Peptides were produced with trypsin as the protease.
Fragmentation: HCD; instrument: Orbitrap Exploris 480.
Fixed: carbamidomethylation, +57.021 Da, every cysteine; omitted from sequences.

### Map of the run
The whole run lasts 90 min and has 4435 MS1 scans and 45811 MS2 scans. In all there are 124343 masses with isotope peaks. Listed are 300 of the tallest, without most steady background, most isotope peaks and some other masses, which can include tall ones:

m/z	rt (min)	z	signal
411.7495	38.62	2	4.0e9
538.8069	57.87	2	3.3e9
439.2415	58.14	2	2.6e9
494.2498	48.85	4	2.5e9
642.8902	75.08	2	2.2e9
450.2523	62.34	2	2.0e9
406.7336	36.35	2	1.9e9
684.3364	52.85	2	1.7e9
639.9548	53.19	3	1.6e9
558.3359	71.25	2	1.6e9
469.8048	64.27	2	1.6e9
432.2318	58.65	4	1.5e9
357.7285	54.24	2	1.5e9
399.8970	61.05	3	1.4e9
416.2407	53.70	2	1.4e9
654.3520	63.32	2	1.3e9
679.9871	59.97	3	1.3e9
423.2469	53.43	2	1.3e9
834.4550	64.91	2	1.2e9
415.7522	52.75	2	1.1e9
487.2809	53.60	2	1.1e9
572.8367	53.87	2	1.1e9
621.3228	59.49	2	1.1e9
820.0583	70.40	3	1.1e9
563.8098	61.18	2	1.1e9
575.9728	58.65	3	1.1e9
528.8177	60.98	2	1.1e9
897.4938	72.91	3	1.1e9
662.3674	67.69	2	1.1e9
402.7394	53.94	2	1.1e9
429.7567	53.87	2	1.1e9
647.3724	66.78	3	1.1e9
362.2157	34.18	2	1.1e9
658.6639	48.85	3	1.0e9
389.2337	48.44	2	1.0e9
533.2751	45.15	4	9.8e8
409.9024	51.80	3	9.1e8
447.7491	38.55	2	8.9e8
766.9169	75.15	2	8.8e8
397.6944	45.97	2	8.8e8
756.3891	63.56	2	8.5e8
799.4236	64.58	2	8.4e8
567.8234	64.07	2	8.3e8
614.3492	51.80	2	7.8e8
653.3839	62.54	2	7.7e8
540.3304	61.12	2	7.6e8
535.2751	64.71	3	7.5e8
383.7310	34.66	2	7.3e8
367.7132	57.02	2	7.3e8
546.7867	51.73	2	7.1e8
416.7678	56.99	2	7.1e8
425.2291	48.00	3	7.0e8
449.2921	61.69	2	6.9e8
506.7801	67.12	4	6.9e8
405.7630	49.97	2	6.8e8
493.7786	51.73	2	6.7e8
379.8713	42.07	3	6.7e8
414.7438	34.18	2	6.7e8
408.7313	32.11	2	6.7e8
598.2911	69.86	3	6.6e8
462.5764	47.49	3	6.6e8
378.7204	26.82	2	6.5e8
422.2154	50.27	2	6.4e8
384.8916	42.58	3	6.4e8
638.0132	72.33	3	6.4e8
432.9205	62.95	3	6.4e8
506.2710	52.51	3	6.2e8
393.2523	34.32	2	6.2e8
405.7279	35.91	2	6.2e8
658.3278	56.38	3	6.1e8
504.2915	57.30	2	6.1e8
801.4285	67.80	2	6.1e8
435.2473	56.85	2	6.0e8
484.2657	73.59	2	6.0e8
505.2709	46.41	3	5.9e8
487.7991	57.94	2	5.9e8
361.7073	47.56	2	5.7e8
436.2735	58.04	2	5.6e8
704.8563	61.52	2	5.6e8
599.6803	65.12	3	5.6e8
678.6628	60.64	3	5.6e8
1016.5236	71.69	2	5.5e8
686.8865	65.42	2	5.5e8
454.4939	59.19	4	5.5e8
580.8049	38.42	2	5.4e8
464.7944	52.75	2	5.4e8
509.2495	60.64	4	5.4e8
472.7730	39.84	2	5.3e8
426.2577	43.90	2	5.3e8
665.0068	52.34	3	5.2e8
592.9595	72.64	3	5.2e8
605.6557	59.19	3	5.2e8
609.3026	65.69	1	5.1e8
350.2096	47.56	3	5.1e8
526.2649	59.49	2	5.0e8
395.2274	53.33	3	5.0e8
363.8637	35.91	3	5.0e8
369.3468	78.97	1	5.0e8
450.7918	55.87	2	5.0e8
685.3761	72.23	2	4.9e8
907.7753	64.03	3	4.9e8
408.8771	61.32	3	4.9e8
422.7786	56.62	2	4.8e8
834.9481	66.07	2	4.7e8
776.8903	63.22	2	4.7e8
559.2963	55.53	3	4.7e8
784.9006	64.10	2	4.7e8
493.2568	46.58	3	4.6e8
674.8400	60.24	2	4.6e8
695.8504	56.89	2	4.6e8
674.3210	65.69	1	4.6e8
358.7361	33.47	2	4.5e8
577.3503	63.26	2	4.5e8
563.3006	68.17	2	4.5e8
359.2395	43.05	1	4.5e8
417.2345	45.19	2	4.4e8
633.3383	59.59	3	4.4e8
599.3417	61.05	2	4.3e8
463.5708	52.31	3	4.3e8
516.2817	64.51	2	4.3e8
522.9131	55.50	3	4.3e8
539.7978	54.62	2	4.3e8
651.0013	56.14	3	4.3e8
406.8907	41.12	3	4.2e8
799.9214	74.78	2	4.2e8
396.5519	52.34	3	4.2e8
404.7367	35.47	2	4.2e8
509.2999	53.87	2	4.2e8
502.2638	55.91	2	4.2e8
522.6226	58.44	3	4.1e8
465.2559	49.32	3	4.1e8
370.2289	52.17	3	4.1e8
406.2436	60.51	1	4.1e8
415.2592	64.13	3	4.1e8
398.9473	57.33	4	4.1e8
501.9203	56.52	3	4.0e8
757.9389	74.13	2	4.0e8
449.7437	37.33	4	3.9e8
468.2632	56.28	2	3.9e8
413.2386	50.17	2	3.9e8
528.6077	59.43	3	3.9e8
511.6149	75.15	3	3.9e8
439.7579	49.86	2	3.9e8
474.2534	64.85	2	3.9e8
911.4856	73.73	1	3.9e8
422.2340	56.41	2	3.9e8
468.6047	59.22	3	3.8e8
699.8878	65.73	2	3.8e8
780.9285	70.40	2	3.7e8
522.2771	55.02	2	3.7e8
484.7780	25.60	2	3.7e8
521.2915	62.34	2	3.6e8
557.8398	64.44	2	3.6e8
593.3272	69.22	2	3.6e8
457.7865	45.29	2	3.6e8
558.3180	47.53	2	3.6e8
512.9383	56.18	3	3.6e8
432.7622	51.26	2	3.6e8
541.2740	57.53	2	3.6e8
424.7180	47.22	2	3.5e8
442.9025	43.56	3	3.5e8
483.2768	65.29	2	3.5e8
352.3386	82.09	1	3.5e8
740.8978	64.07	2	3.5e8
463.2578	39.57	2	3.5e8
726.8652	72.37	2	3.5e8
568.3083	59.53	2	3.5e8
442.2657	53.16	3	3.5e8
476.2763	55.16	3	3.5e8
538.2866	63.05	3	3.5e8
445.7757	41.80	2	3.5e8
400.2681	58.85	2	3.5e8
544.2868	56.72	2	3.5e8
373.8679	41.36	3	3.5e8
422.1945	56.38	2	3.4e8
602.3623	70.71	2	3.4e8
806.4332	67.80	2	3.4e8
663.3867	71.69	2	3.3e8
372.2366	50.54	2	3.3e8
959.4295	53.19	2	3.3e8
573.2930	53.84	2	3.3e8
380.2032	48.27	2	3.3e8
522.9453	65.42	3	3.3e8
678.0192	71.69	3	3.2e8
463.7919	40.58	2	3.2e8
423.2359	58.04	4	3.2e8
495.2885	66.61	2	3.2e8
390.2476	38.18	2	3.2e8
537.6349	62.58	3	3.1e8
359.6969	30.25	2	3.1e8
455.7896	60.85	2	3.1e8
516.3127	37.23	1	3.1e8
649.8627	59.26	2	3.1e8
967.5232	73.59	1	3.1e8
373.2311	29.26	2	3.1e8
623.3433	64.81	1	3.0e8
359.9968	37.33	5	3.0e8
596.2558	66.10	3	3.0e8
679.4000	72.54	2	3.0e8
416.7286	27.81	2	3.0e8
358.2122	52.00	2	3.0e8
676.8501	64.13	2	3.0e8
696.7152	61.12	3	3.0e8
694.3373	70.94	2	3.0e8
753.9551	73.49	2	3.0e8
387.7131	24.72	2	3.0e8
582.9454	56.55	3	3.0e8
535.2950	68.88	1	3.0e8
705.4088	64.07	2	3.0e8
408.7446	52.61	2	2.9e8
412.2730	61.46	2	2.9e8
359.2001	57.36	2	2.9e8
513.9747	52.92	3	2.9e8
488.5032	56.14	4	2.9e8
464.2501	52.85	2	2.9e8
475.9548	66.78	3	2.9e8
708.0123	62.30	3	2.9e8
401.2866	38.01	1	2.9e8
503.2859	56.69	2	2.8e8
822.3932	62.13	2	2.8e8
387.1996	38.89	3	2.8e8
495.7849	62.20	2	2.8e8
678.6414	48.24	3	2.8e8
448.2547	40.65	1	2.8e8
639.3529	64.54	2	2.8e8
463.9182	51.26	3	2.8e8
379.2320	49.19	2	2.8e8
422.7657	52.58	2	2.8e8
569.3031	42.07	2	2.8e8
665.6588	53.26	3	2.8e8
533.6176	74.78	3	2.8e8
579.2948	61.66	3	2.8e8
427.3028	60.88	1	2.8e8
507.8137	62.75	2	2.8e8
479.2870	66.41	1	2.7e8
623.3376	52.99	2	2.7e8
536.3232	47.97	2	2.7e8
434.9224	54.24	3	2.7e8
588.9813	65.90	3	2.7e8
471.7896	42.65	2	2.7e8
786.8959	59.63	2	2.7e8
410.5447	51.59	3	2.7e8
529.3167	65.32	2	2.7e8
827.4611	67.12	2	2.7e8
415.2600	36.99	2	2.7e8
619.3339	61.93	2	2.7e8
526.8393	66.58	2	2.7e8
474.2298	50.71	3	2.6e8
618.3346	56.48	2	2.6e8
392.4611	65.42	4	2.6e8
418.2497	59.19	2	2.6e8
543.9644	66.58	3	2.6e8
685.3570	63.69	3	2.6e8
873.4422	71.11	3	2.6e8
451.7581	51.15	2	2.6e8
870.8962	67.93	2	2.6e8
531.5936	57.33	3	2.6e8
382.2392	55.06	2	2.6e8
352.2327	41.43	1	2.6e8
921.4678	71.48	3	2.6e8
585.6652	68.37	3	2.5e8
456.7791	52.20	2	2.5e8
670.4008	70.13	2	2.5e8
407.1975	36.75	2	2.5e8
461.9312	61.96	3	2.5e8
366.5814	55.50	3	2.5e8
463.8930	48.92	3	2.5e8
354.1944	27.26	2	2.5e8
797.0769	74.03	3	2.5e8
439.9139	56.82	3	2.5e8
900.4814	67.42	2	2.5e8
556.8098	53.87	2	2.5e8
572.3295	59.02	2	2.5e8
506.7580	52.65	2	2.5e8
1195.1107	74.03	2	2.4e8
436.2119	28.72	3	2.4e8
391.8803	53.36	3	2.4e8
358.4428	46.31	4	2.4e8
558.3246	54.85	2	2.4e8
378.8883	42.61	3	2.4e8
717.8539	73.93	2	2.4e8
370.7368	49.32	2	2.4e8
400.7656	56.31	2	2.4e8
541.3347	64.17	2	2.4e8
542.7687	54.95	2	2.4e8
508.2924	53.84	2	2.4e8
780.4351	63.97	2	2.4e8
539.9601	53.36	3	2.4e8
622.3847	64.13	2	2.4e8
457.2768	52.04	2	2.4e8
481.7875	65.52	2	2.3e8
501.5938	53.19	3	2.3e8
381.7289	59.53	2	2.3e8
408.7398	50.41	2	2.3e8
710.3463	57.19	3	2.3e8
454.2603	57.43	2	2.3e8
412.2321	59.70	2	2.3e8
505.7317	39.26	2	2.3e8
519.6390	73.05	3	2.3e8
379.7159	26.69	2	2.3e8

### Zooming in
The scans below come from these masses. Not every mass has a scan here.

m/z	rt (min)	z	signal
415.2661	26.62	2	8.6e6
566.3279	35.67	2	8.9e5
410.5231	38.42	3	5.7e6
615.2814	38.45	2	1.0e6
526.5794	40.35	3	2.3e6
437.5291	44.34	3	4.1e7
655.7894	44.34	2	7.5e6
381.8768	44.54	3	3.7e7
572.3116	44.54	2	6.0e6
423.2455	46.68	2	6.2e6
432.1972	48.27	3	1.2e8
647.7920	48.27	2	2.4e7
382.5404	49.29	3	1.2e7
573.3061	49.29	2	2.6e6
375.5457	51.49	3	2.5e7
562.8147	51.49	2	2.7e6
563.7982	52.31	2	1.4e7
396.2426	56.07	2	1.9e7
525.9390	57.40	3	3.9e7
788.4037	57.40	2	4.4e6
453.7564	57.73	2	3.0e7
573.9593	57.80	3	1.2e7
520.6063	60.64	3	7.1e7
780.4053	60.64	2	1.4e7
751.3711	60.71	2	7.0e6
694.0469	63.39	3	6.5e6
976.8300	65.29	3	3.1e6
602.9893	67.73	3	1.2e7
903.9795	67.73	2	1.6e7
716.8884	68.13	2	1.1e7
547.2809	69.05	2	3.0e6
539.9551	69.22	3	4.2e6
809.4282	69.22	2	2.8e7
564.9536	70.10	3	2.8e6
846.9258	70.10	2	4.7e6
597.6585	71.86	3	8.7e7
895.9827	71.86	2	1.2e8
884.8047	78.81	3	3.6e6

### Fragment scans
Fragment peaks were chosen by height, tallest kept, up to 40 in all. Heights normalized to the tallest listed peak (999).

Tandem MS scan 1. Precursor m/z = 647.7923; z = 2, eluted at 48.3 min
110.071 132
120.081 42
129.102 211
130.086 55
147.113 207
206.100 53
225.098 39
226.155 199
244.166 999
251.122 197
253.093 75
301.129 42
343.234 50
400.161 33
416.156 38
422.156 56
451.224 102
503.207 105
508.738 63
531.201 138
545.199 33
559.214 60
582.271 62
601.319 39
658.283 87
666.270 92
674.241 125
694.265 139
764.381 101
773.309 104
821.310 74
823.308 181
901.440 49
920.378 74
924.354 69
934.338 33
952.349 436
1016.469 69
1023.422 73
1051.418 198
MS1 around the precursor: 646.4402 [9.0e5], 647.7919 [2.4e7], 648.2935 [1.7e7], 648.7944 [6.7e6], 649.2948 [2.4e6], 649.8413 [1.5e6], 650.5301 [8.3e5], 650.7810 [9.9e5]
Candidates:
- MFDHYEEVPK (confidence 99%)
Ions assigned: 147.113: y1 +K | 244.166: y2 +P | 343.234: y3 +V | 601.319: y5 +EE | 764.381: y6 +Y | 901.440: y7 +H | 451.224: y7++ | 1016.469: y8 +D | 508.738: y8++ | 582.271: y9++ +F | 531.201: b4 | 694.265: b5 +Y | 823.308: b6 +E | 952.349: b7 +E | 1051.418: b8 +V | 129.102: y1-H2O | 130.086: y1-NH3 | 226.155: y2-H2O | 934.338: b7-H2O | 251.122: a2 | 503.207: a4 | 666.270: a5 | 924.354: a7 | 1023.422: a8 | 225.098: int DH-CO | 253.093: int DH | 301.129: int HY | 400.161: int FDH | 416.156: int DHY | 422.156: int YEE | 545.199: int DHYE | 559.214: int HYEE | 110.071: imm H | 120.081: imm F

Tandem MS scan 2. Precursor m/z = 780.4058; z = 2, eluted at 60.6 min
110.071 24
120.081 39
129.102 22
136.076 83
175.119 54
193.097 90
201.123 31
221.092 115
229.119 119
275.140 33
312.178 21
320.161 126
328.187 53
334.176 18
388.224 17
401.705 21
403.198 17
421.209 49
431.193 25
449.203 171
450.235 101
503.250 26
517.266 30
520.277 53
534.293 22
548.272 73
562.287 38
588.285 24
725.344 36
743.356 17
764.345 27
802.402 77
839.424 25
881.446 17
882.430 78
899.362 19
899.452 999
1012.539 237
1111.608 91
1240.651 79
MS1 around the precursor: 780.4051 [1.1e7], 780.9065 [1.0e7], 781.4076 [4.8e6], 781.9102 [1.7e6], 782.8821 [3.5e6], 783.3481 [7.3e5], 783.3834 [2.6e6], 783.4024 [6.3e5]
Candidates:
- GYVEVLPPYMVHR (confidence 99%)
Ions assigned: 175.119: y1 +R | 312.178: y2 +H | 802.402: y6 | 401.705: y6++ | 899.452: y7 +P | 450.235: y7++ | 1012.539: y8 +L | 1111.608: y9 +V | 1240.651: y10 +E | 221.092: b2 +GY | 320.161: b3 +V | 449.203: b4 +E | 548.272: b5 +V | 882.430: y7-NH3 | 431.193: b4-H2O | 193.097: a2 | 421.209: a4 | 520.277: a5 | 201.123: int VE-CO | 229.119: int VE | 328.187: int VEV | 588.285: int PPYMV | 725.344: int PPYMVH | 110.071: imm H | 136.076: imm Y

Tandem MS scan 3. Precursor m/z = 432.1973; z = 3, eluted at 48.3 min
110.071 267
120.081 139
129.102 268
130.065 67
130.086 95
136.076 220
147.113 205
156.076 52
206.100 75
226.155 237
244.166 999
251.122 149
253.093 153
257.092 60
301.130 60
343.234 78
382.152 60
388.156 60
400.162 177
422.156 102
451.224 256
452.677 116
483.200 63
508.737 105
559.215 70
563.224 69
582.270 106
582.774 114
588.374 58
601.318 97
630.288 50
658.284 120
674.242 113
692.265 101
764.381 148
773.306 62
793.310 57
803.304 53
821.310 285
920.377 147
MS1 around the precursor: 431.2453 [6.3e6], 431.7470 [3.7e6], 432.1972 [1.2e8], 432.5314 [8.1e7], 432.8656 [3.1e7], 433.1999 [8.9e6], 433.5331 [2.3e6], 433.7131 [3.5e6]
The same neutral mass as scan 1, at another charge and at about the same time. Shared peaks include that scan's y1, y2, y3, y5, y6, y7++, y8++ and y9++.
Candidates:
- MFDHYEEVPK (confidence 99%)
Ions assigned: 147.113: y1 +K | 244.166: y2 +P | 343.234: y3 +V | 601.318: y5 +EE | 764.381: y6 +Y | 451.224: y7++ +H | 508.737: y8++ +D | 582.270: y9++ +F | 129.102: y1-H2O | 130.086: y1-NH3 | 226.155: y2-H2O | 251.122: a2 | 253.093: int DH | 301.130: int HY | 400.162: int FDH | 422.156: int YEE | 559.215: int HYEE | 563.224: int FDHY | 110.071: imm H | 120.081: imm F | 136.076: imm Y | 582.774: y9++ isotope

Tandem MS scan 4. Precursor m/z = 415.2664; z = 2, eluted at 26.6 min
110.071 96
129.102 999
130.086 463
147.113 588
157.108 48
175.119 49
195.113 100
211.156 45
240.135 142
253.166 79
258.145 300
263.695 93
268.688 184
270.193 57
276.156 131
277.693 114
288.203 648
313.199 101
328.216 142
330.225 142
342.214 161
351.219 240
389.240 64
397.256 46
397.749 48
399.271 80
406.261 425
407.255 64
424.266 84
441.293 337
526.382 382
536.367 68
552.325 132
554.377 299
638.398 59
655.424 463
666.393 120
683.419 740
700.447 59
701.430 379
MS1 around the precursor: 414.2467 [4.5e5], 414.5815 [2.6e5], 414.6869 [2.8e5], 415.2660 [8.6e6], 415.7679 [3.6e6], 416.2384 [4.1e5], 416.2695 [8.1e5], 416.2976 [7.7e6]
Candidates:
- RVGKLEK (confidence 95%)
Ions assigned: 147.113: y1 +K | 276.156: y2 +E | 389.240: y3 +L | 313.199: b3 +RVG | 441.293: b4 +K | 554.377: b5 +L | 277.693: b5++ | 683.419: b6 +E | 342.214: b6++ | 129.102: y1-H2O | 130.086: y1-NH3 | 258.145: y2-H2O | 424.266: b4-NH3 | 536.367: b5-H2O | 268.688: b5-H2O++ | 666.393: b6-NH3 | 526.382: a5 | 655.424: a6 | 406.261: precursor-H2O++

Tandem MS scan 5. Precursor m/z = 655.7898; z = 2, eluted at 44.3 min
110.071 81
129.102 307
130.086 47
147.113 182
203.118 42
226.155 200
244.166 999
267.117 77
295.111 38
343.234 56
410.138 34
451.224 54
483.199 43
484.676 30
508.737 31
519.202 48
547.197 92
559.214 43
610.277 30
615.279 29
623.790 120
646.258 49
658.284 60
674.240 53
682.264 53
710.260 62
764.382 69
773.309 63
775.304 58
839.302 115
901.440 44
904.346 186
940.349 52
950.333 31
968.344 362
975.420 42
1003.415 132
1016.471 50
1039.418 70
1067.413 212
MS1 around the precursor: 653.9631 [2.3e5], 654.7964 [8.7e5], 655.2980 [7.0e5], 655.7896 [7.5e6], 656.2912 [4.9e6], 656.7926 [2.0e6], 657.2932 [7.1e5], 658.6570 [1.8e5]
Against scan 3, the neutral mass is about 15.99 Da heavier. Shared peaks include that scan's y1, y2, y3, y6, y7++ and y8++.
Candidates:
- M[+15.9949]FDHYEEVPK (confidence 99%)
Ions assigned: 147.113: y1 +K | 244.166: y2 +P | 343.234: y3 +V | 764.382: y6 +YEE | 901.440: y7 +H | 451.224: y7++ | 1016.471: y8 +D | 508.737: y8++ | 295.111: b2 +M[+15.9949]F | 410.138: b3 +D | 547.197: b4 +H | 710.260: b5 +Y | 839.302: b6 +E | 968.344: b7 +E | 484.676: b7++ | 1067.413: b8 +V | 129.102: y1-H2O | 130.086: y1-NH3 | 226.155: y2-H2O | 483.199: b4-CH4SO | 646.258: b5-CH4SO | 775.304: b6-CH4SO | 904.346: b7-CH4SO | 950.333: b7-H2O | 1003.415: b8-CH4SO | 267.117: a2 | 519.202: a4 | 682.264: a5 | 940.349: a7 | 1039.418: a8 | 623.790: precursor-CH4SO++ | 559.214: int HYEE | 110.071: imm H

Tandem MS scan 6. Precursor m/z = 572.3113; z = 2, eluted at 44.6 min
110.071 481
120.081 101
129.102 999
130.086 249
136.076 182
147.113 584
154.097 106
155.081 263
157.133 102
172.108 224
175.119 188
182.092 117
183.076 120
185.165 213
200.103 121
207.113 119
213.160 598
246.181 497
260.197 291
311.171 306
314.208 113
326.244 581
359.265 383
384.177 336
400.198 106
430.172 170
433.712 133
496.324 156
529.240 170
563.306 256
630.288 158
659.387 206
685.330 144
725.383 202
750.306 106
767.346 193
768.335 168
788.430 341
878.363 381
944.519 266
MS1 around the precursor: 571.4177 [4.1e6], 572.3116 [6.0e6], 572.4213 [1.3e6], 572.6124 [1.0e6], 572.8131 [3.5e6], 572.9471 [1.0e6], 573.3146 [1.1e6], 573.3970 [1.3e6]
Candidates:
- QAGVEYHVLK (confidence 99%)
Ions assigned: 147.113: y1 +K | 260.197: y2 +L | 359.265: y3 +V | 496.324: y4 +H | 659.387: y5 +Y | 788.430: y6 +E | 944.519: y8 +GV | 200.103: b2 +QA | 129.102: y1-H2O | 130.086: y1-NH3 | 182.092: b2-H2O | 183.076: b2-NH3 | 630.288: b6-H2O | 767.346: b7-H2O | 768.335: b7-NH3 | 384.177: b7-H2O++ | 433.712: b8-H2O++ | 172.108: a2 | 563.306: precursor-H2O++ | 185.165: int VL-CO | 213.160: int VL | 400.198: int YHV | 430.172: int EYH | 529.240: int VEYH | 110.071: imm H | 136.076: imm Y

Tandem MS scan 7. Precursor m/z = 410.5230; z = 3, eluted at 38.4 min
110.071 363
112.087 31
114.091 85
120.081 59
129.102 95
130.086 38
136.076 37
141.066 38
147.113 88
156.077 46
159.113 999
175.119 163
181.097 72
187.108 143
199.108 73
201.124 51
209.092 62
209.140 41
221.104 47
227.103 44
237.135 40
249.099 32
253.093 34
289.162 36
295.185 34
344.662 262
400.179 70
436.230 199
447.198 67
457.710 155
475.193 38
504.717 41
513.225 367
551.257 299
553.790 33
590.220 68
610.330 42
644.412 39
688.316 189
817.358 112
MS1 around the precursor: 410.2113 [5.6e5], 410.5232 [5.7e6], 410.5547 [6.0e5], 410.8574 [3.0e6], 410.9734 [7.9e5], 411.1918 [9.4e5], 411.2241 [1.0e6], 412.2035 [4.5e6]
Candidates:
- SVEPEHDFNR (confidence 99%)
Ions assigned: 175.119: y1 +R | 289.162: y2 +N | 436.230: y3 +F | 551.257: y4 +D | 688.316: y5 +H | 344.662: y5++ | 817.358: y6 +E | 457.710: y7++ +P | 187.108: b2 +SV | 400.179: y6-H2O++ | 513.225: y8-H2O++ | 159.113: a2 | 199.108: int EP-CO | 209.092: int EP-H2O | 227.103: int EP | 253.093: int HD | 110.071: imm H | 112.087: imm R-NH3 | 120.081: imm F

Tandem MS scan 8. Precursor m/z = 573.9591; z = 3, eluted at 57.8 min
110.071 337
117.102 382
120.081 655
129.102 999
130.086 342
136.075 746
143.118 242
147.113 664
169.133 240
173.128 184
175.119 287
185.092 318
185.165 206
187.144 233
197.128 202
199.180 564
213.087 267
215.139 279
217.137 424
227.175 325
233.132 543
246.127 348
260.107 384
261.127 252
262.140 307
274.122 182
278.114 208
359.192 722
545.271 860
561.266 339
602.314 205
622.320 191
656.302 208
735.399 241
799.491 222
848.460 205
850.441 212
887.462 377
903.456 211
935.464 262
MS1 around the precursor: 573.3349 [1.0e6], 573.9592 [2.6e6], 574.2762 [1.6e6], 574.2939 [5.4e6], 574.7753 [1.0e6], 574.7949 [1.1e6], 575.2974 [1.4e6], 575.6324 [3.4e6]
Candidates:
- VCLLEQEFVKDPDK (confidence 90%)
Ions assigned: 147.113: y1 +K | 262.140: y2 +D | 359.192: y3 +P | 602.314: y5 +KD | 260.107: b2 +VC | 129.102: y1-H2O | 130.086: y1-NH3 | 120.081: imm F

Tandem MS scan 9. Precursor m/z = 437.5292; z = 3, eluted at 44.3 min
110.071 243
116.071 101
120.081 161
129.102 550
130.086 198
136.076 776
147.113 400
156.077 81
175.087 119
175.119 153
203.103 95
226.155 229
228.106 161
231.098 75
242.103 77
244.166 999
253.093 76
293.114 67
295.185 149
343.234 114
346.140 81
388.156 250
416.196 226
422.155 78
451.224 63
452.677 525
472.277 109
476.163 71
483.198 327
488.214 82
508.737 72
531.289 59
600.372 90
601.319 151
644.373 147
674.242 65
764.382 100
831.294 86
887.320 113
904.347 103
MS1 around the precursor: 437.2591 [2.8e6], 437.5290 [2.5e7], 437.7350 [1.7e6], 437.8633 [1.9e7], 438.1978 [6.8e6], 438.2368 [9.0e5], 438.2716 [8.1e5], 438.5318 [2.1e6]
The same neutral mass as scan 5, in a different charge state and at about the same time. Recurring here: scan 5's y1, y2, y3, y6, y7++ and y8++.
Candidates:
- M[+15.9949]FDHYEEVPK (confidence 99%)
Ions assigned: 147.113: y1 +K | 244.166: y2 +P | 343.234: y3 +V | 472.277: y4 +E | 601.319: y5 +E | 764.382: y6 +Y | 451.224: y7++ +H | 508.737: y8++ +D | 129.102: y1-H2O | 130.086: y1-NH3 | 226.155: y2-H2O | 346.140: b3-CH4SO | 483.198: b4-CH4SO | 904.347: b7-CH4SO | 416.196: precursor-CH4SO+++ | 253.093: int DH | 293.114: int YE | 422.155: int YEE | 110.071: imm H | 120.081: imm F | 136.076: imm Y

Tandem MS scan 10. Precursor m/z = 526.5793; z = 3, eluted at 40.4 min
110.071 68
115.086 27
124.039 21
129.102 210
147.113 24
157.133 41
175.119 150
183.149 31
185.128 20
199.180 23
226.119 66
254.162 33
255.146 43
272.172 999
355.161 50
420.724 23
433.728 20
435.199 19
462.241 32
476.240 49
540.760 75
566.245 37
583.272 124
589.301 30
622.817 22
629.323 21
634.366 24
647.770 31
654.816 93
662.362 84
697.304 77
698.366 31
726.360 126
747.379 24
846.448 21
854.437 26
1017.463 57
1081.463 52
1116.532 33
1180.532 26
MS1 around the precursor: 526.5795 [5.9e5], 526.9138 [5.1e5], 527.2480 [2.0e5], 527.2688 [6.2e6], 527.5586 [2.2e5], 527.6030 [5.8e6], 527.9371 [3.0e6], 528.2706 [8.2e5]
Candidates:
- ALVECRDEEDVSR (confidence 90%)
Ions assigned: 175.119: y1 +R | 647.770: y10++ | 697.304: y11++ +V | 185.128: b2 +AL | 157.133: a2
Looks chimeric with: KVM[+15.9949]VDHPQEIDPR, 3+, precursor 527.27. Ions: 272.172: y2 | 589.301: b5 | 629.323: y5 | 726.360: b6 | 854.437: y7

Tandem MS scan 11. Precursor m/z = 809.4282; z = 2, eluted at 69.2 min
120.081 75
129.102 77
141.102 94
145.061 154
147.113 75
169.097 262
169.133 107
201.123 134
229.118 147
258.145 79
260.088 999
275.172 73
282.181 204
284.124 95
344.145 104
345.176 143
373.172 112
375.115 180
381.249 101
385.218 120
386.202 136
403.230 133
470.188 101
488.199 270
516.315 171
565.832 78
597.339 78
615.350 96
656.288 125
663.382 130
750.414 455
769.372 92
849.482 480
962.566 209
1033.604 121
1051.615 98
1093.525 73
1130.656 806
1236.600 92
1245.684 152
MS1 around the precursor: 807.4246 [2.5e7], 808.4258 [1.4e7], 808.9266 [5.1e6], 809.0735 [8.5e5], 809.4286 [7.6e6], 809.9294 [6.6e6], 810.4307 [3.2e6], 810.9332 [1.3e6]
Candidates:
- SGDLDPAIVSFIQQK (confidence 99%)
Ions assigned: 147.113: y1 +K | 275.172: y2 +Q | 403.230: y3 +Q | 516.315: y4 +I | 663.382: y5 +F | 750.414: y6 +S | 849.482: y7 +V | 962.566: y8 +I | 1033.604: y9 +A | 1130.656: y10 +P | 565.832: y10++ | 1245.684: y11 +D | 145.061: b2 +SG | 260.088: b3 +D | 373.172: b4 +L | 488.199: b5 +D | 656.288: b7 +PA | 769.372: b8 +I | 129.102: y1-H2O | 258.145: y2-NH3 | 385.218: y3-H2O | 386.202: y3-NH3 | 470.188: b5-H2O | 345.176: a4 | 141.102: int PA-CO | 169.097: int PA | 201.123: int DL-CO | 229.118: int DL | 282.181: int PAI | 284.124: int DPA | 344.145: int DLD | 381.249: int PAIV | 615.350: int PAIVSF | 120.081: imm F

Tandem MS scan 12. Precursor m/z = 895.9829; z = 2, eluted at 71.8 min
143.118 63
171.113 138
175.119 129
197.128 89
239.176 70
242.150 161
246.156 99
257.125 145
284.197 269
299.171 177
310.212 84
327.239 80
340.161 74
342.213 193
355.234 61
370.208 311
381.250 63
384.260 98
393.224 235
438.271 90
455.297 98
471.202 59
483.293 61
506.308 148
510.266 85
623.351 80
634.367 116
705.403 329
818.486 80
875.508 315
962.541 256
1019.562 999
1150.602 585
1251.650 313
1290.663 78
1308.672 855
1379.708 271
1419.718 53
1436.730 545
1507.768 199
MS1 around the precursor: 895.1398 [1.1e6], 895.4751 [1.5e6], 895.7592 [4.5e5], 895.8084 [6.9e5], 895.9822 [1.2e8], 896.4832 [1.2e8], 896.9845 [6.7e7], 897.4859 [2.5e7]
Candidates:
- IGIAGAGTMGSGIAQIFAR (confidence 99%)
Ions assigned: 175.119: y1 +R | 246.156: y2 +A | 393.224: y3 +F | 506.308: y4 +I | 634.367: y5 +Q | 705.403: y6 +A | 818.486: y7 +I | 875.508: y8 +G | 962.541: y9 +S | 1019.562: y10 +G | 1150.602: y11 +M | 1251.650: y12 +T | 1308.672: y13 +G | 1379.708: y14 +A | 1436.730: y15 +G | 1507.768: y16 +A | 171.113: b2 +IG | 284.197: b3 +I | 355.234: b4 +A | 483.293: b6 +GA | 1290.663: y13-H2O | 623.351: b8-H2O | 143.118: a2 | 327.239: a4 | 455.297: a6 | 242.150: int QI | 257.125: int AGAG | 299.171: int GIAG | 370.208: int GIAQ

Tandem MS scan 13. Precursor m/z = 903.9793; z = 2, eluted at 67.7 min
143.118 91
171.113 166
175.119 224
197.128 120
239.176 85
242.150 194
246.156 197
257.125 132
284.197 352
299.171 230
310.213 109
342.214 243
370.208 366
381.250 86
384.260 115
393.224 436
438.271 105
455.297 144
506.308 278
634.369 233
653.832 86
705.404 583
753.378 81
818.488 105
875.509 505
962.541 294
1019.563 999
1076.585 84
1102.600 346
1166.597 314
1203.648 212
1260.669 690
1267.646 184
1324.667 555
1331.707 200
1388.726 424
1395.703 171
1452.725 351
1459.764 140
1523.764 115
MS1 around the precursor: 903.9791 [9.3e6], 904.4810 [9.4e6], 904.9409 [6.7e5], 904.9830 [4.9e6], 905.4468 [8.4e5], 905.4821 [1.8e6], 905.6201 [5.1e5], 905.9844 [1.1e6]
Compared with scan 12, this peptide measures about 15.99 Da heavier. The peaks in common include scan 12's y3, y4, y5, y6, y7, y8, y9 and y10. Shifted by that mass: scan 12's y11 to 1166.597, y12 to 1267.646, y13 to 1324.667, y14 to 1395.703, y15 to 1452.725.
Candidates:
- IGIAGAGTM[+15.9949]GSGIAQIFAR (confidence 99%)
Ions assigned: 175.119: y1 +R | 246.156: y2 +A | 393.224: y3 +F | 506.308: y4 +I | 634.369: y5 +Q | 705.404: y6 +A | 818.488: y7 +I | 875.509: y8 +G | 962.541: y9 +S | 1019.563: y10 +G | 1166.597: y11 +M[+15.9949] | 1267.646: y12 +T | 1324.667: y13 +G | 1395.703: y14 +A | 1452.725: y15 +G | 1523.764: y16 +A | 171.113: b2 +IG | 284.197: b3 +I | 1102.600: y11-CH4SO | 1203.648: y12-CH4SO | 1260.669: y13-CH4SO | 653.832: y13-H2O++ | 1331.707: y14-CH4SO | 1388.726: y15-CH4SO | 1459.764: y16-CH4SO | 753.378: y16-H2O++ | 143.118: a2 | 242.150: int QI | 257.125: int AGAG | 299.171: int GIAG | 370.208: int GIAQ

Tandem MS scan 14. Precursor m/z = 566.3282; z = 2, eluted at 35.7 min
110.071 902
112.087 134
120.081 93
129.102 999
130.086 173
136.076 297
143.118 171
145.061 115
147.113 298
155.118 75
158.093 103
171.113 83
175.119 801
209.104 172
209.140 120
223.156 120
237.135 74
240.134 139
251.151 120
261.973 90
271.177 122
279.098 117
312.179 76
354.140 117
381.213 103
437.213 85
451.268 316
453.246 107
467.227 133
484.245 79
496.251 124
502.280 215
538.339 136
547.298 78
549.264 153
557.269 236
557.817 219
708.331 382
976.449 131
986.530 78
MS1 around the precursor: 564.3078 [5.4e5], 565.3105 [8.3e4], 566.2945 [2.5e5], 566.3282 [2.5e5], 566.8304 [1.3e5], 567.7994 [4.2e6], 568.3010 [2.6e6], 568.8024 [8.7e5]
Candidates: no peptide assigned

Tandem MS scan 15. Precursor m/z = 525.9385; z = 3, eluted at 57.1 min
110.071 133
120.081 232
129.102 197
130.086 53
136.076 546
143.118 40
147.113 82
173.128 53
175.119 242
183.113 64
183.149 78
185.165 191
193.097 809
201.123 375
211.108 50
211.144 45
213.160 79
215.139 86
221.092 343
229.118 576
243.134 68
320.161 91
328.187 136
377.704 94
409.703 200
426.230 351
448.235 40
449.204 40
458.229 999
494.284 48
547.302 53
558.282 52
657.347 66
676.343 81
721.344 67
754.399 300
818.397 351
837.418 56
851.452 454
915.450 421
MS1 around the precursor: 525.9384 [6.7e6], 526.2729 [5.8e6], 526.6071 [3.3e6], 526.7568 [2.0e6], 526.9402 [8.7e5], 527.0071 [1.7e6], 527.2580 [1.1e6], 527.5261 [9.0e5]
Against scan 2, the neutral mass is about 16.00 Da heavier. Shared peaks include that scan's b2, b3, b4 and y1. Shifted by that mass, divided by the ion's charge: that scan's y6 to 818.397, y6++ to 409.703, y7 to 915.450, y7++ to 458.229.
Candidates:
- GYVEVLPPYM[+15.9949]VHR (confidence 99%)
Ions assigned: 175.119: y1 +R | 558.282: y4 +M[+15.9949]VH | 721.344: y5 +Y | 818.397: y6 +P | 409.703: y6++ | 915.450: y7 +P | 458.229: y7++ | 221.092: b2 +GY | 320.161: b3 +V | 449.204: b4 +E | 494.284: y4-CH4SO | 657.347: y5-CH4SO | 754.399: y6-CH4SO | 377.704: y6-CH4SO++ | 851.452: y7-CH4SO | 426.230: y7-CH4SO++ | 193.097: a2 | 183.149: int LP-CO | 185.165: int VL-CO | 201.123: int VE-CO | 211.108: int VE-H2O | 211.144: int LP | 213.160: int VL | 229.118: int VE | 328.187: int VEV | 110.071: imm H | 136.076: imm Y

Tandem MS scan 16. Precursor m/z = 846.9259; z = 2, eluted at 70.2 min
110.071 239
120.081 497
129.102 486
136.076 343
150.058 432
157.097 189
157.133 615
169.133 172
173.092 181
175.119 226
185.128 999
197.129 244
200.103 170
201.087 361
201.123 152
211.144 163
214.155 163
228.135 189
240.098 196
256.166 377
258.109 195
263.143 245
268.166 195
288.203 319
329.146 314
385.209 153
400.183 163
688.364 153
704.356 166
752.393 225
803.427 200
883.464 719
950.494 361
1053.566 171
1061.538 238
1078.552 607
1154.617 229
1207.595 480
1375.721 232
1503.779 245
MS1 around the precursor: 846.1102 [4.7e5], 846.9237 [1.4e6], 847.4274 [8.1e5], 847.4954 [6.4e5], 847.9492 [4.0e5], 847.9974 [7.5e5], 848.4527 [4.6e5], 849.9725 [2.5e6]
Candidates:
- GVESLEGAFVEATDLR (confidence 99%)
Ions assigned: 175.119: y1 +R | 288.203: y2 +L | 704.356: y6 | 803.427: y7 +V | 950.494: y8 +F | 1078.552: y10 +GA | 1207.595: y11 +E | 157.097: b2 +GV | 129.102: a2 | 240.098: int EGA-H2O | 258.109: int EGA | 120.081: imm F

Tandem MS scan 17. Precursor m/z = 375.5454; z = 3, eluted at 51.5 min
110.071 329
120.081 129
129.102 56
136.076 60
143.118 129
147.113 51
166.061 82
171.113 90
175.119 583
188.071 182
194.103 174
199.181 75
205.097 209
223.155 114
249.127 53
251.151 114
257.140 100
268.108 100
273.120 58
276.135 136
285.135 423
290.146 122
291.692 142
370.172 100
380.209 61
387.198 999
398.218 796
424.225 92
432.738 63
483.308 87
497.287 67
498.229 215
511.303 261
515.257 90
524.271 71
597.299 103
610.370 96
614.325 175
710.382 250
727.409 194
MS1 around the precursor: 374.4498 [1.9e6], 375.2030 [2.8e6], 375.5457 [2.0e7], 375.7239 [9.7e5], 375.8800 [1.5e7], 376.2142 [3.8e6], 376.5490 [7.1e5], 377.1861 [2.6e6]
Candidates:
- LFHIVQPDR (confidence 99%)
Ions assigned: 175.119: y1 +R | 290.146: y2 +D | 387.198: y3 +P | 194.103: y3++ | 515.257: y4 +Q | 614.325: y5 +V | 727.409: y6 +I | 432.738: y7++ +H | 398.218: b3 +LFH | 511.303: b4 +I | 610.370: b5 +V | 273.120: y2-NH3 | 370.172: y3-NH3 | 498.229: y4-NH3 | 249.127: y4-H2O++ | 597.299: y5-NH3 | 710.382: y6-NH3 | 424.225: y7-NH3++ | 380.209: b3-H2O | 483.308: a4 | 223.155: int HI-CO | 251.151: int HI | 257.140: int FH-CO | 285.135: int FH | 497.287: int FHIV | 110.071: imm H | 120.081: imm F

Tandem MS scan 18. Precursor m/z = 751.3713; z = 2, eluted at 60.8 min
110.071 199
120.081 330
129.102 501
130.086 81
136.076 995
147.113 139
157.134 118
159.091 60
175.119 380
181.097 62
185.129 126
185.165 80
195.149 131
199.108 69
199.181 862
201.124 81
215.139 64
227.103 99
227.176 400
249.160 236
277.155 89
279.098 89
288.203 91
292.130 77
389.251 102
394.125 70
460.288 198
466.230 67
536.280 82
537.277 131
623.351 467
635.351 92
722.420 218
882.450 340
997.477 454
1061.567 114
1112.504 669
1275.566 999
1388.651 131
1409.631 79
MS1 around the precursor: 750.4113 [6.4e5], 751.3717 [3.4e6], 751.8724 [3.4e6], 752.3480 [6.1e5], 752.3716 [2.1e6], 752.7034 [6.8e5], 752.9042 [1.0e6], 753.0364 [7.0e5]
Candidates:
- ILYDDCVYATLR (confidence 99%)
Ions assigned: 175.119: y1 +R | 288.203: y2 +L | 389.251: y3 +T | 460.288: y4 +A | 623.351: y5 +Y | 722.420: y6 +V | 882.450: y7 +C | 997.477: y8 +D | 1112.504: y9 +D | 1275.566: y10 +Y | 1388.651: y11 +L | 227.176: b2 +IL | 199.181: a2 | 215.139: int TL | 249.160: int LY-CO | 277.155: int LY | 279.098: int YD | 394.125: int YDD | 136.076: imm Y

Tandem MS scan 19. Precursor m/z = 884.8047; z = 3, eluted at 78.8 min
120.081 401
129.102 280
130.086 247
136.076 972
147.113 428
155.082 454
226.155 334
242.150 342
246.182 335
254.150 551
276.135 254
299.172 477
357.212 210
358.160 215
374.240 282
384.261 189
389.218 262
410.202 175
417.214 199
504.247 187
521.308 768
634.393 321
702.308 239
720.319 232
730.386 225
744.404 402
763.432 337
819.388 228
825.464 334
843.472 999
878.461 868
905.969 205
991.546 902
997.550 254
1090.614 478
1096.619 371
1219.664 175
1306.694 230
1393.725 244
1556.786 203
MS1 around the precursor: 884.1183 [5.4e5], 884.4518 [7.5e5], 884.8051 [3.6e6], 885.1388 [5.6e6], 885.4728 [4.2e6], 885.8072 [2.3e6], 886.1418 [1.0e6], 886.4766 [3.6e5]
Candidates:
- IQGIGAGFVPGVYSSEVIDEIFQVK (confidence 99%)
Ions assigned: 147.113: y1 +K | 246.182: y2 +V | 374.240: y3 +Q | 521.308: y4 +F | 634.393: y5 +I | 763.432: y6 +E | 878.461: y7 +D | 991.546: y8 +I | 1090.614: y9 +V | 1219.664: y10 +E | 1306.694: y11 +S | 1393.725: y12 +S | 1556.786: y13 +Y | 242.150: b2 +IQ | 299.172: b3 +G | 744.404: b8 | 843.472: b9 +V | 997.550: b11 +PG | 1096.619: b12 +V | 129.102: y1-H2O | 130.086: y1-NH3 | 357.212: y3-NH3 | 825.464: b9-H2O | 155.082: int PG | 254.150: int VPG | 276.135: int FQ | 358.160: int IDE | 389.218: int IFQ | 417.214: int PGVY | 504.247: int PGVYS | 120.081: imm F | 136.076: imm Y

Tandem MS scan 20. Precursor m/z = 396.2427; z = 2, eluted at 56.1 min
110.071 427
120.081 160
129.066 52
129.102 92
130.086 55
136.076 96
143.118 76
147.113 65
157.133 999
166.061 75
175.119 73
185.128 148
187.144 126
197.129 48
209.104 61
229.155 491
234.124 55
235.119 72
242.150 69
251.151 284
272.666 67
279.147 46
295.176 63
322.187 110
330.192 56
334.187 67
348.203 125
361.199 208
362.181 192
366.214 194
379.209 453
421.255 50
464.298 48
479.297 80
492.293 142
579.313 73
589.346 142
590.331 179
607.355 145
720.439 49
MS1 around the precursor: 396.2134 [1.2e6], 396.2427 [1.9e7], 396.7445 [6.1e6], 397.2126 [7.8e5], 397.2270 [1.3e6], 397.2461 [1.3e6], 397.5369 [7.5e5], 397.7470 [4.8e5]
Candidates: no confident match

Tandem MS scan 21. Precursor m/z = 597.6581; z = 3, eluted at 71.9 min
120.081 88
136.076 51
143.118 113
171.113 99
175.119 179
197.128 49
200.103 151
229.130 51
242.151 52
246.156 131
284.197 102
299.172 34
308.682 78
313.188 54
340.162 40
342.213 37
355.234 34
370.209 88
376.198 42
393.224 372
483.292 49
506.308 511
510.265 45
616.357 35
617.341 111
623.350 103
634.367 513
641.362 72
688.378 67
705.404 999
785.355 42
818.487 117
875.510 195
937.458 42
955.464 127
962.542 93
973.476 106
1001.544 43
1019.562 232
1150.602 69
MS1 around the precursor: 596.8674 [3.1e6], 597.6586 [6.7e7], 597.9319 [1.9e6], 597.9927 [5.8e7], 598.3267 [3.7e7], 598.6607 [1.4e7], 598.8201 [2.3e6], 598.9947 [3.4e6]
The same neutral mass as scan 12, in a different charge state and at about the same time. Shared peaks include that scan's y4, y5, y6, y7, y8, y9, y10 and y11.
Candidates:
- IGIAGAGTMGSGIAQIFAR (confidence 99%)
Ions assigned: 175.119: y1 +R | 246.156: y2 +A | 393.224: y3 +F | 506.308: y4 +I | 634.367: y5 +Q | 705.404: y6 +A | 818.487: y7 +I | 875.510: y8 +G | 962.542: y9 +S | 1019.562: y10 +G | 1150.602: y11 +M | 171.113: b2 +IG | 284.197: b3 +I | 355.234: b4 +A | 483.292: b6 +GA | 641.362: b8 +GT | 973.476: b12 | 229.130: y2-NH3 | 376.198: y3-NH3 | 617.341: y5-NH3 | 688.378: y6-NH3 | 1001.544: y10-H2O | 623.350: b8-H2O | 955.464: b12-H2O | 143.118: a2 | 200.103: int AQ | 242.151: int QI | 299.172: int GIAG | 313.188: int IAQ | 370.209: int GIAQ | 120.081: imm F

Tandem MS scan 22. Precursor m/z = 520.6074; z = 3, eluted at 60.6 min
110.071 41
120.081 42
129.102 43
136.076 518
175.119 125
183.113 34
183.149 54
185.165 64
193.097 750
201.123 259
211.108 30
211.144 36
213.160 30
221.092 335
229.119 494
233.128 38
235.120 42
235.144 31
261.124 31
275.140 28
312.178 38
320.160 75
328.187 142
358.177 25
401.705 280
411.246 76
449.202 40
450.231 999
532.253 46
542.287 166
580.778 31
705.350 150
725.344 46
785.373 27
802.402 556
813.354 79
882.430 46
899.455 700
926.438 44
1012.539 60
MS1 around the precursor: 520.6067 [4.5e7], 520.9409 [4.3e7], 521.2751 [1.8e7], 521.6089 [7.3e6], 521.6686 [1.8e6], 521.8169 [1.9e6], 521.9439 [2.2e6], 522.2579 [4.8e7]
The same neutral mass as scan 2, in a different charge state and at about the same time. The peaks in common include scan 2's b4, y1, y2, y6, y6++, y7, y7++ and y8.
Candidates:
- GYVEVLPPYMVHR (confidence 99%)
Ions assigned: 175.119: y1 +R | 312.178: y2 +H | 411.246: y3 +V | 542.287: y4 +M | 705.350: y5 +Y | 802.402: y6 +P | 401.705: y6++ | 899.455: y7 +P | 450.231: y7++ | 1012.539: y8 +L | 221.092: b2 +GY | 320.160: b3 +V | 449.202: b4 +E | 785.373: y6-NH3 | 882.430: y7-NH3 | 193.097: a2 | 183.149: int LP-CO | 185.165: int VL-CO | 201.123: int VE-CO | 211.108: int VE-H2O | 211.144: int LP | 213.160: int VL | 229.119: int VE | 233.128: int PY-CO | 261.124: int PY | 328.187: int VEV | 358.177: int PPY | 725.344: int PPYMVH | 110.071: imm H | 136.076: imm Y

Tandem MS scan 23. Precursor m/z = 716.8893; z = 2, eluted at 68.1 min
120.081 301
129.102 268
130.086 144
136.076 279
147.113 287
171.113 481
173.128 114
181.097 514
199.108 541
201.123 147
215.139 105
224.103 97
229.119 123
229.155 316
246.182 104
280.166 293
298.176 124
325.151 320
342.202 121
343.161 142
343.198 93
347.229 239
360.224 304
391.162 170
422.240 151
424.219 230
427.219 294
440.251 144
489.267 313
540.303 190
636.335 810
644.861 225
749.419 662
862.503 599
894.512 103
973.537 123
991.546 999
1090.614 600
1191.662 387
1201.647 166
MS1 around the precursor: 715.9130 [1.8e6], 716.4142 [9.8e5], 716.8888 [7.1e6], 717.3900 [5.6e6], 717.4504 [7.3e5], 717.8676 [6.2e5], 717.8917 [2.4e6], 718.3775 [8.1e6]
Candidates:
- GSPTVELIFENVK (confidence 99%)
Ions assigned: 147.113: y1 +K | 246.182: y2 +V | 360.224: y3 +N | 489.267: y4 +E | 636.335: y5 +F | 749.419: y6 +I | 862.503: y7 +L | 991.546: y8 +E | 1090.614: y9 +V | 1191.662: y10 +T | 644.861: y11++ +P | 343.161: b4 | 129.102: y1-H2O | 130.086: y1-NH3 | 229.155: y2-NH3 | 343.198: y3-NH3 | 973.537: y8-H2O | 224.103: b3-H2O | 325.151: b4-H2O | 424.219: b5-H2O | 171.113: int PT-CO | 173.128: int TV-CO | 181.097: int PT-H2O | 199.108: int PT | 201.123: int TV | 229.119: int VE | 280.166: int PTV-H2O | 298.176: int PTV | 342.202: int VEL | 391.162: int FEN | 427.219: int PTVE | 540.303: int PTVEL | 120.081: imm F

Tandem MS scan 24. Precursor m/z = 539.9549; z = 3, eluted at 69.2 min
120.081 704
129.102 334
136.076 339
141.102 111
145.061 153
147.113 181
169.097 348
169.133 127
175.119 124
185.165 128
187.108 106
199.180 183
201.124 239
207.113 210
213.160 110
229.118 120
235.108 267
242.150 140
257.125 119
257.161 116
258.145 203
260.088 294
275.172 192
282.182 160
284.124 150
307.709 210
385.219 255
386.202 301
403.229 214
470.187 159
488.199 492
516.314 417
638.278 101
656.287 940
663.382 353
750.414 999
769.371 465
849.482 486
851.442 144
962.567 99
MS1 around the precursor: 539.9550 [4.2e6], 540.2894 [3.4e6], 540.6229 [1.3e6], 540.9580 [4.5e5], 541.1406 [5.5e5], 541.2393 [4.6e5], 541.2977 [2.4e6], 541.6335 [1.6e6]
Same neutral mass as scan 11, at another charge and at about the same time. Shared peaks include that scan's y1, y2, y3, y4, y5, y6, y7 and y8.
Candidates:
- SGDLDPAIVSFIQQK (confidence 99%)
Ions assigned: 147.113: y1 +K | 275.172: y2 +Q | 403.229: y3 +Q | 516.314: y4 +I | 663.382: y5 +F | 750.414: y6 +S | 849.482: y7 +V | 962.567: y8 +I | 145.061: b2 +SG | 260.088: b3 +D | 488.199: b5 +LD | 656.287: b7 +PA | 769.371: b8 +I | 129.102: y1-H2O | 257.161: y2-H2O | 258.145: y2-NH3 | 385.219: y3-H2O | 386.202: y3-NH3 | 470.187: b5-H2O | 638.278: b7-H2O | 141.102: int PA-CO | 169.097: int PA | 185.165: int IV-CO | 187.108: int VS | 201.124: int DL-CO | 207.113: int SF-CO | 213.160: int IV | 229.118: int DL | 235.108: int SF | 242.150: int IQ | 257.125: int QQ | 282.182: int PAI | 284.124: int DPA | 120.081: imm F

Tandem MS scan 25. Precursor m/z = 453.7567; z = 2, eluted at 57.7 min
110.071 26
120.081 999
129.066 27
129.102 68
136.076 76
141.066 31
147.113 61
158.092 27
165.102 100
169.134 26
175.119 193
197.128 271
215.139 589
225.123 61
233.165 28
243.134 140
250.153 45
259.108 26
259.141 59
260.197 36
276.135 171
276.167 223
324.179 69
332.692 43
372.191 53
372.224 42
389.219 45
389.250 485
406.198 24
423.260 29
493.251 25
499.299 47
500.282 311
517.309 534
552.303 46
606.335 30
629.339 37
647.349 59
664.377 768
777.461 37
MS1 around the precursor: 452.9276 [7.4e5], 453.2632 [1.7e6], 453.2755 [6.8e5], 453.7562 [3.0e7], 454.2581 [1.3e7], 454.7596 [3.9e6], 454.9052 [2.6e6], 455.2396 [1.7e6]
Candidates:
- ELFQLTR (confidence 99%)
Ions assigned: 175.119: y1 +R | 276.167: y2 +T | 389.250: y3 +L | 517.309: y4 +Q | 664.377: y5 +F | 332.692: y5++ | 777.461: y6 +L | 243.134: b2 +EL | 158.092: y1-NH3 | 259.141: y2-NH3 | 372.224: y3-NH3 | 499.299: y4-H2O | 500.282: y4-NH3 | 250.153: y4-H2O++ | 647.349: y5-NH3 | 324.179: y5-NH3++ | 225.123: b2-H2O | 372.191: b3-H2O | 215.139: a2 | 276.135: int FQ | 389.219: int LFQ | 120.081: imm F

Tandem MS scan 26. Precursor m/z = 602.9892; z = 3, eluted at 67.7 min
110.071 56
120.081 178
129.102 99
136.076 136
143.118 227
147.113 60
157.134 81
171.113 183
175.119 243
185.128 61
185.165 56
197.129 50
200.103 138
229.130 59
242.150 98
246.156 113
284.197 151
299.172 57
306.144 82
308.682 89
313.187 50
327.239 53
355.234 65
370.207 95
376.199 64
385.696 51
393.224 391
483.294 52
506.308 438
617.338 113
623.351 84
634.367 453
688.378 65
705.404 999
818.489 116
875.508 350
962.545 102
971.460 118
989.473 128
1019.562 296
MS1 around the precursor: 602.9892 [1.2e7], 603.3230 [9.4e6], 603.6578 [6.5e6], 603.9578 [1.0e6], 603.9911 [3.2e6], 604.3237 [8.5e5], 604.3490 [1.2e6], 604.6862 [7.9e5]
Same neutral mass as scan 13, in a different charge state and at about the same time. The peaks in common include that scan's y3, y4, y5, y6, y7, y8, y9 and y10.
Candidates:
- IGIAGAGTM[+15.9949]GSGIAQIFAR (confidence 99%)
Ions assigned: 175.119: y1 +R | 246.156: y2 +A | 393.224: y3 +F | 506.308: y4 +I | 634.367: y5 +Q | 705.404: y6 +A | 818.489: y7 +I | 875.508: y8 +G | 962.545: y9 +S | 1019.562: y10 +G | 171.113: b2 +IG | 284.197: b3 +I | 355.234: b4 +A | 483.294: b6 +GA | 989.473: b12 | 229.130: y2-NH3 | 376.199: y3-NH3 | 617.338: y5-NH3 | 688.378: y6-NH3 | 623.351: b8-H2O | 971.460: b12-H2O | 143.118: a2 | 327.239: a4 | 157.134: int IA-CO | 185.128: int IA | 200.103: int AQ | 242.150: int QI | 299.172: int GIAG | 313.187: int IAQ | 370.207: int GIAQ | 120.081: imm F

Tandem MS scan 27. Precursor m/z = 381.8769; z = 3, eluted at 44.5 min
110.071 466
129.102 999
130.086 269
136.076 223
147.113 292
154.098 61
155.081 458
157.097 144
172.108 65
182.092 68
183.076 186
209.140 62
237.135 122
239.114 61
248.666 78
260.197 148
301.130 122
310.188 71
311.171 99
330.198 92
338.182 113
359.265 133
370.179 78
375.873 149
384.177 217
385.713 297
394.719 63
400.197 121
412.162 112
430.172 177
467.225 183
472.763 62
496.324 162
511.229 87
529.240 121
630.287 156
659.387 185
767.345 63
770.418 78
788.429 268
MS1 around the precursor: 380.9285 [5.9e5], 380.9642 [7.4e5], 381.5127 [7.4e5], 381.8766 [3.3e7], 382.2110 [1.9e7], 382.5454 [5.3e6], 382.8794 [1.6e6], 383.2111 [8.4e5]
Same neutral mass as scan 6, at another charge and at about the same time. Shared peaks include that scan's y1, y2, y3, y4, y5 and y6.
Candidates:
- QAGVEYHVLK (confidence 99%)
Ions assigned: 147.113: y1 +K | 260.197: y2 +L | 359.265: y3 +V | 496.324: y4 +H | 248.666: y4++ | 659.387: y5 +Y | 330.198: y5++ | 788.429: y6 +E | 394.719: y6++ | 472.763: y8++ +GV | 129.102: y1-H2O | 130.086: y1-NH3 | 770.418: y6-H2O | 385.713: y6-H2O++ | 182.092: b2-H2O | 183.076: b2-NH3 | 239.114: b3-H2O | 338.182: b4-H2O | 467.225: b5-H2O | 630.287: b6-H2O | 767.345: b7-H2O | 384.177: b7-H2O++ | 172.108: a2 | 375.873: precursor-H2O+++ | 157.097: int GV | 209.140: int HV-CO | 237.135: int HV | 301.130: int YH | 400.197: int YHV | 412.162: int EYH-H2O | 430.172: int EYH | 529.240: int VEYH | 110.071: imm H | 136.076: imm Y

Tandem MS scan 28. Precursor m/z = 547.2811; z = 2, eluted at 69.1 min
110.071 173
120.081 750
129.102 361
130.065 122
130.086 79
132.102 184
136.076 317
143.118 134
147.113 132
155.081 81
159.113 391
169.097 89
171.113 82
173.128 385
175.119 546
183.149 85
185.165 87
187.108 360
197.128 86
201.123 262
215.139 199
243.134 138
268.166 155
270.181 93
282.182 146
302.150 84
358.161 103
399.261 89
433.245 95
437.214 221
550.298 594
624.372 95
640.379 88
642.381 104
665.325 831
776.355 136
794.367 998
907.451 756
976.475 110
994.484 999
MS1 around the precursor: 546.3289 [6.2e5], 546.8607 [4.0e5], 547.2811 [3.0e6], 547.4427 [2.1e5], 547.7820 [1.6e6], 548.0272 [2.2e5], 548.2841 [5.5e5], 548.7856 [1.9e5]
Candidates:
- VSLEDLFDR (confidence 99%)
Ions assigned: 175.119: y1 +R | 437.214: y3 +FD | 550.298: y4 +L | 665.325: y5 +D | 794.367: y6 +E | 907.451: y7 +L | 994.484: y8 +S | 187.108: b2 +VS | 776.355: y6-H2O | 976.475: y8-H2O | 169.097: b2-H2O | 282.182: b3-H2O | 159.113: a2 | 173.128: int SL-CO | 201.123: int SL | 215.139: int LE-CO | 243.134: int LE | 358.161: int LED | 120.081: imm F

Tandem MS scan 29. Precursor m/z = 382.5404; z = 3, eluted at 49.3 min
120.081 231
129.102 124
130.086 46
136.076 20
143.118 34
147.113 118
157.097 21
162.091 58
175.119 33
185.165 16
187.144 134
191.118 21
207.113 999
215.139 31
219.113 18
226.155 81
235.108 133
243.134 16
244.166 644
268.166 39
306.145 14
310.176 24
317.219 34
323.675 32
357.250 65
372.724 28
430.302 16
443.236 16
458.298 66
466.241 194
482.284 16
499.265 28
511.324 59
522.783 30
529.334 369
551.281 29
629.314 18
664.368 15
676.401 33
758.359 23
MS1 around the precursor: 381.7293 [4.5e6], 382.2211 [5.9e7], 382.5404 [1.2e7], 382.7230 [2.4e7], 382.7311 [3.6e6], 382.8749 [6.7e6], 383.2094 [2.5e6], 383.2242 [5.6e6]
Candidates:
- TLGVEWERR (confidence 99%)
Ions assigned: 175.119: y1 +R | 323.675: y4++ +WER | 466.241: y7++ +GVE | 522.783: y8++ +L | 215.139: b2 +TL | 443.236: y3-NH3 | 629.314: y4-NH3 | 758.359: y5-NH3 | 187.144: a2 | 244.166: a3

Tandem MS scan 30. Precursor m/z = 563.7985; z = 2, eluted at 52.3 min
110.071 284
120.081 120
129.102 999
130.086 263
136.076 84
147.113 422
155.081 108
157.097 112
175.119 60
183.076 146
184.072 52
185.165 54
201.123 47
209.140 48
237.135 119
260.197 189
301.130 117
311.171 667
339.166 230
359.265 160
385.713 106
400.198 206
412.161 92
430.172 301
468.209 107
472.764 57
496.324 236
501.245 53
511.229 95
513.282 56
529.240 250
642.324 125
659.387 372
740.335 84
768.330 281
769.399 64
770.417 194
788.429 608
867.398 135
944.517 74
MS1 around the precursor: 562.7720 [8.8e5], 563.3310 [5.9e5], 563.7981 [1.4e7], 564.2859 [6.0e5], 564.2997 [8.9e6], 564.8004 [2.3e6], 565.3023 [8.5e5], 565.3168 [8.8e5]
Compared with scan 6, this peptide measures about 17.03 Da lighter. Shared peaks include scan 6's y1, y2, y3, y4, y5, y6 and y8. Moved by the same mass: that scan's b2 to 183.076.
Candidates:
- [-17.0265]-QAGVEYHVLK (confidence 99%)
Ions assigned: 147.113: y1 +K | 260.197: y2 +L | 359.265: y3 +V | 496.324: y4 +H | 659.387: y5 +Y | 788.429: y6 +E | 944.517: y8 +GV | 472.764: y8++ | 183.076: b2 +[-17.0265]-QA | 339.166: b4 +GV | 468.209: b5 +E | 768.330: b7 +YH | 867.398: b8 +V | 129.102: y1-H2O | 130.086: y1-NH3 | 770.417: y6-H2O | 385.713: y6-H2O++ | 155.081: a2 | 311.171: a4 | 740.335: a7 | 157.097: int GV | 209.140: int HV-CO | 237.135: int HV | 301.130: int YH | 400.198: int YHV | 412.161: int EYH-H2O | 430.172: int EYH | 513.282: int YHVL | 529.240: int VEYH | 110.071: imm H | 136.076: imm Y

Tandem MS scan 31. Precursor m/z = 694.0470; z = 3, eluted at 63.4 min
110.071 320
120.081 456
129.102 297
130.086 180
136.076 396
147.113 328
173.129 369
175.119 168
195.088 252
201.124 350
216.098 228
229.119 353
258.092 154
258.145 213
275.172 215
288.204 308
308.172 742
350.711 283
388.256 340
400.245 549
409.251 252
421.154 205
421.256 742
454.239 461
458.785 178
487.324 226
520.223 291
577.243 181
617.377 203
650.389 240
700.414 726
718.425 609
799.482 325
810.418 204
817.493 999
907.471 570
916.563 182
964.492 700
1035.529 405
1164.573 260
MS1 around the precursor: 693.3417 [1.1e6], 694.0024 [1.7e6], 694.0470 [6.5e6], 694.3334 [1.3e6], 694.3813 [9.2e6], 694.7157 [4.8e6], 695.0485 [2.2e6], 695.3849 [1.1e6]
Candidates:
- GHLIPVTVVEAGPCYVIQK (confidence 99%)
Ions assigned: 147.113: y1 +K | 275.172: y2 +Q | 388.256: y3 +I | 487.324: y4 +V | 650.389: y5 +Y | 810.418: y6 +C | 907.471: y7 +P | 454.239: y7++ | 964.492: y8 +G | 1035.529: y9 +A | 1164.573: y10 +E | 195.088: b2 +GH | 308.172: b3 +L | 421.256: b4 +I | 617.377: b6 +PV | 718.425: b7 +T | 817.493: b8 +V | 409.251: b8++ | 916.563: b9 +V | 458.785: b9++ | 129.102: y1-H2O | 130.086: y1-NH3 | 258.145: y2-NH3 | 700.414: b7-H2O | 350.711: b7-H2O++ | 799.482: b8-H2O | 400.245: b8-H2O++ | 173.129: int VT-CO | 201.124: int VT | 229.119: int VE | 258.092: int PC | 421.154: int PCY | 520.223: int PCYV | 110.071: imm H | 136.076: imm Y

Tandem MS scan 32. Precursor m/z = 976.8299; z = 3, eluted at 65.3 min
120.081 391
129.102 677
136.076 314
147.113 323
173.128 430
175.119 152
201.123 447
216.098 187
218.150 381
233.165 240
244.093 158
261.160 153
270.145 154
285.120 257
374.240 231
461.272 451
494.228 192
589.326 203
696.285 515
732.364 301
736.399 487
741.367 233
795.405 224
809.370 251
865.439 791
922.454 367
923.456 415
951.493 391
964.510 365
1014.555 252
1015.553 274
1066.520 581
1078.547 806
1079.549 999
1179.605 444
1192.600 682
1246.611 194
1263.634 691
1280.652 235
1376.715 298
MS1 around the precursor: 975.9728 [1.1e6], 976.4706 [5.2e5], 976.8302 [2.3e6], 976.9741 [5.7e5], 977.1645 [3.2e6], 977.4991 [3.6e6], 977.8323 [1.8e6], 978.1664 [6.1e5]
Candidates:
- KIFDQYGVDITNSALANNVEFQSGVAK (confidence 99%)
Ions assigned: 147.113: y1 +K | 218.150: y2 +A | 374.240: y4 +GV | 461.272: y5 +S | 589.326: y6 +Q | 736.399: y7 +F | 865.439: y8 +E | 964.510: y9 +V | 1078.547: y10 +N | 1192.600: y11 +N | 1263.634: y12 +A | 1376.715: y13 +L | 795.405: b6 | 951.493: b8 +GV | 1066.520: b9 +D | 1179.605: b10 +I | 1280.652: b11 +T | 741.367: b13++ +NS | 129.102: y1-H2O | 201.123: y2-NH3 | 1246.611: y12-NH3 | 732.364: b13-H2O++ | 216.098: int TN | 233.165: int IF-CO | 244.093: int DQ | 261.160: int IF | 120.081: imm F | 136.076: imm Y | 1079.549: y10 isotope

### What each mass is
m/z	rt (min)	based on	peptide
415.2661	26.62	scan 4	RVGKLEK
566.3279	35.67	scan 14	unknown
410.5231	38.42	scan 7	SVEPEHDFNR
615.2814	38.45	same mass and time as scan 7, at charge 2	SVEPEHDFNR
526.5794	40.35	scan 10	ALVECRDEEDVSR
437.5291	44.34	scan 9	M[+15.9949]FDHYEEVPK
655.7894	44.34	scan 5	M[+15.9949]FDHYEEVPK
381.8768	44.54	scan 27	QAGVEYHVLK
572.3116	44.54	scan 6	QAGVEYHVLK
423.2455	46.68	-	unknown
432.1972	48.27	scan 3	MFDHYEEVPK
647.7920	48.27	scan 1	MFDHYEEVPK
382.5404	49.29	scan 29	TLGVEWERR
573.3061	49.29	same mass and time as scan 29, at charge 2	TLGVEWERR
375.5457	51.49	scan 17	LFHIVQPDR
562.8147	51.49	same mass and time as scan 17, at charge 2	LFHIVQPDR
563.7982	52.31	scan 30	[-17.0265]-QAGVEYHVLK
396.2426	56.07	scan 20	unknown
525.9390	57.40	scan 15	GYVEVLPPYM[+15.9949]VHR
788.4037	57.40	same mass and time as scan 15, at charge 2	GYVEVLPPYM[+15.9949]VHR
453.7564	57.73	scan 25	ELFQLTR
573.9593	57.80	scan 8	VCLLEQEFVKDPDK
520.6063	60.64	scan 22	GYVEVLPPYMVHR
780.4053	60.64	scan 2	GYVEVLPPYMVHR
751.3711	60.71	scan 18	ILYDDCVYATLR
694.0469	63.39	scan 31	GHLIPVTVVEAGPCYVIQK
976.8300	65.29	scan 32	KIFDQYGVDITNSALANNVEFQSGVAK
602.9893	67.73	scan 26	IGIAGAGTM[+15.9949]GSGIAQIFAR
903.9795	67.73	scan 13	IGIAGAGTM[+15.9949]GSGIAQIFAR
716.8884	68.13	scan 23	GSPTVELIFENVK
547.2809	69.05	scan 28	VSLEDLFDR
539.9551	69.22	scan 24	SGDLDPAIVSFIQQK
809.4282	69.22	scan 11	SGDLDPAIVSFIQQK
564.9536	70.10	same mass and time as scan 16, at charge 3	GVESLEGAFVEATDLR
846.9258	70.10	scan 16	GVESLEGAFVEATDLR
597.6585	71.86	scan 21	IGIAGAGTMGSGIAQIFAR
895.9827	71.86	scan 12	IGIAGAGTMGSGIAQIFAR
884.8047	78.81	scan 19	IQGIGAGFVPGVYSSEVIDEIFQVK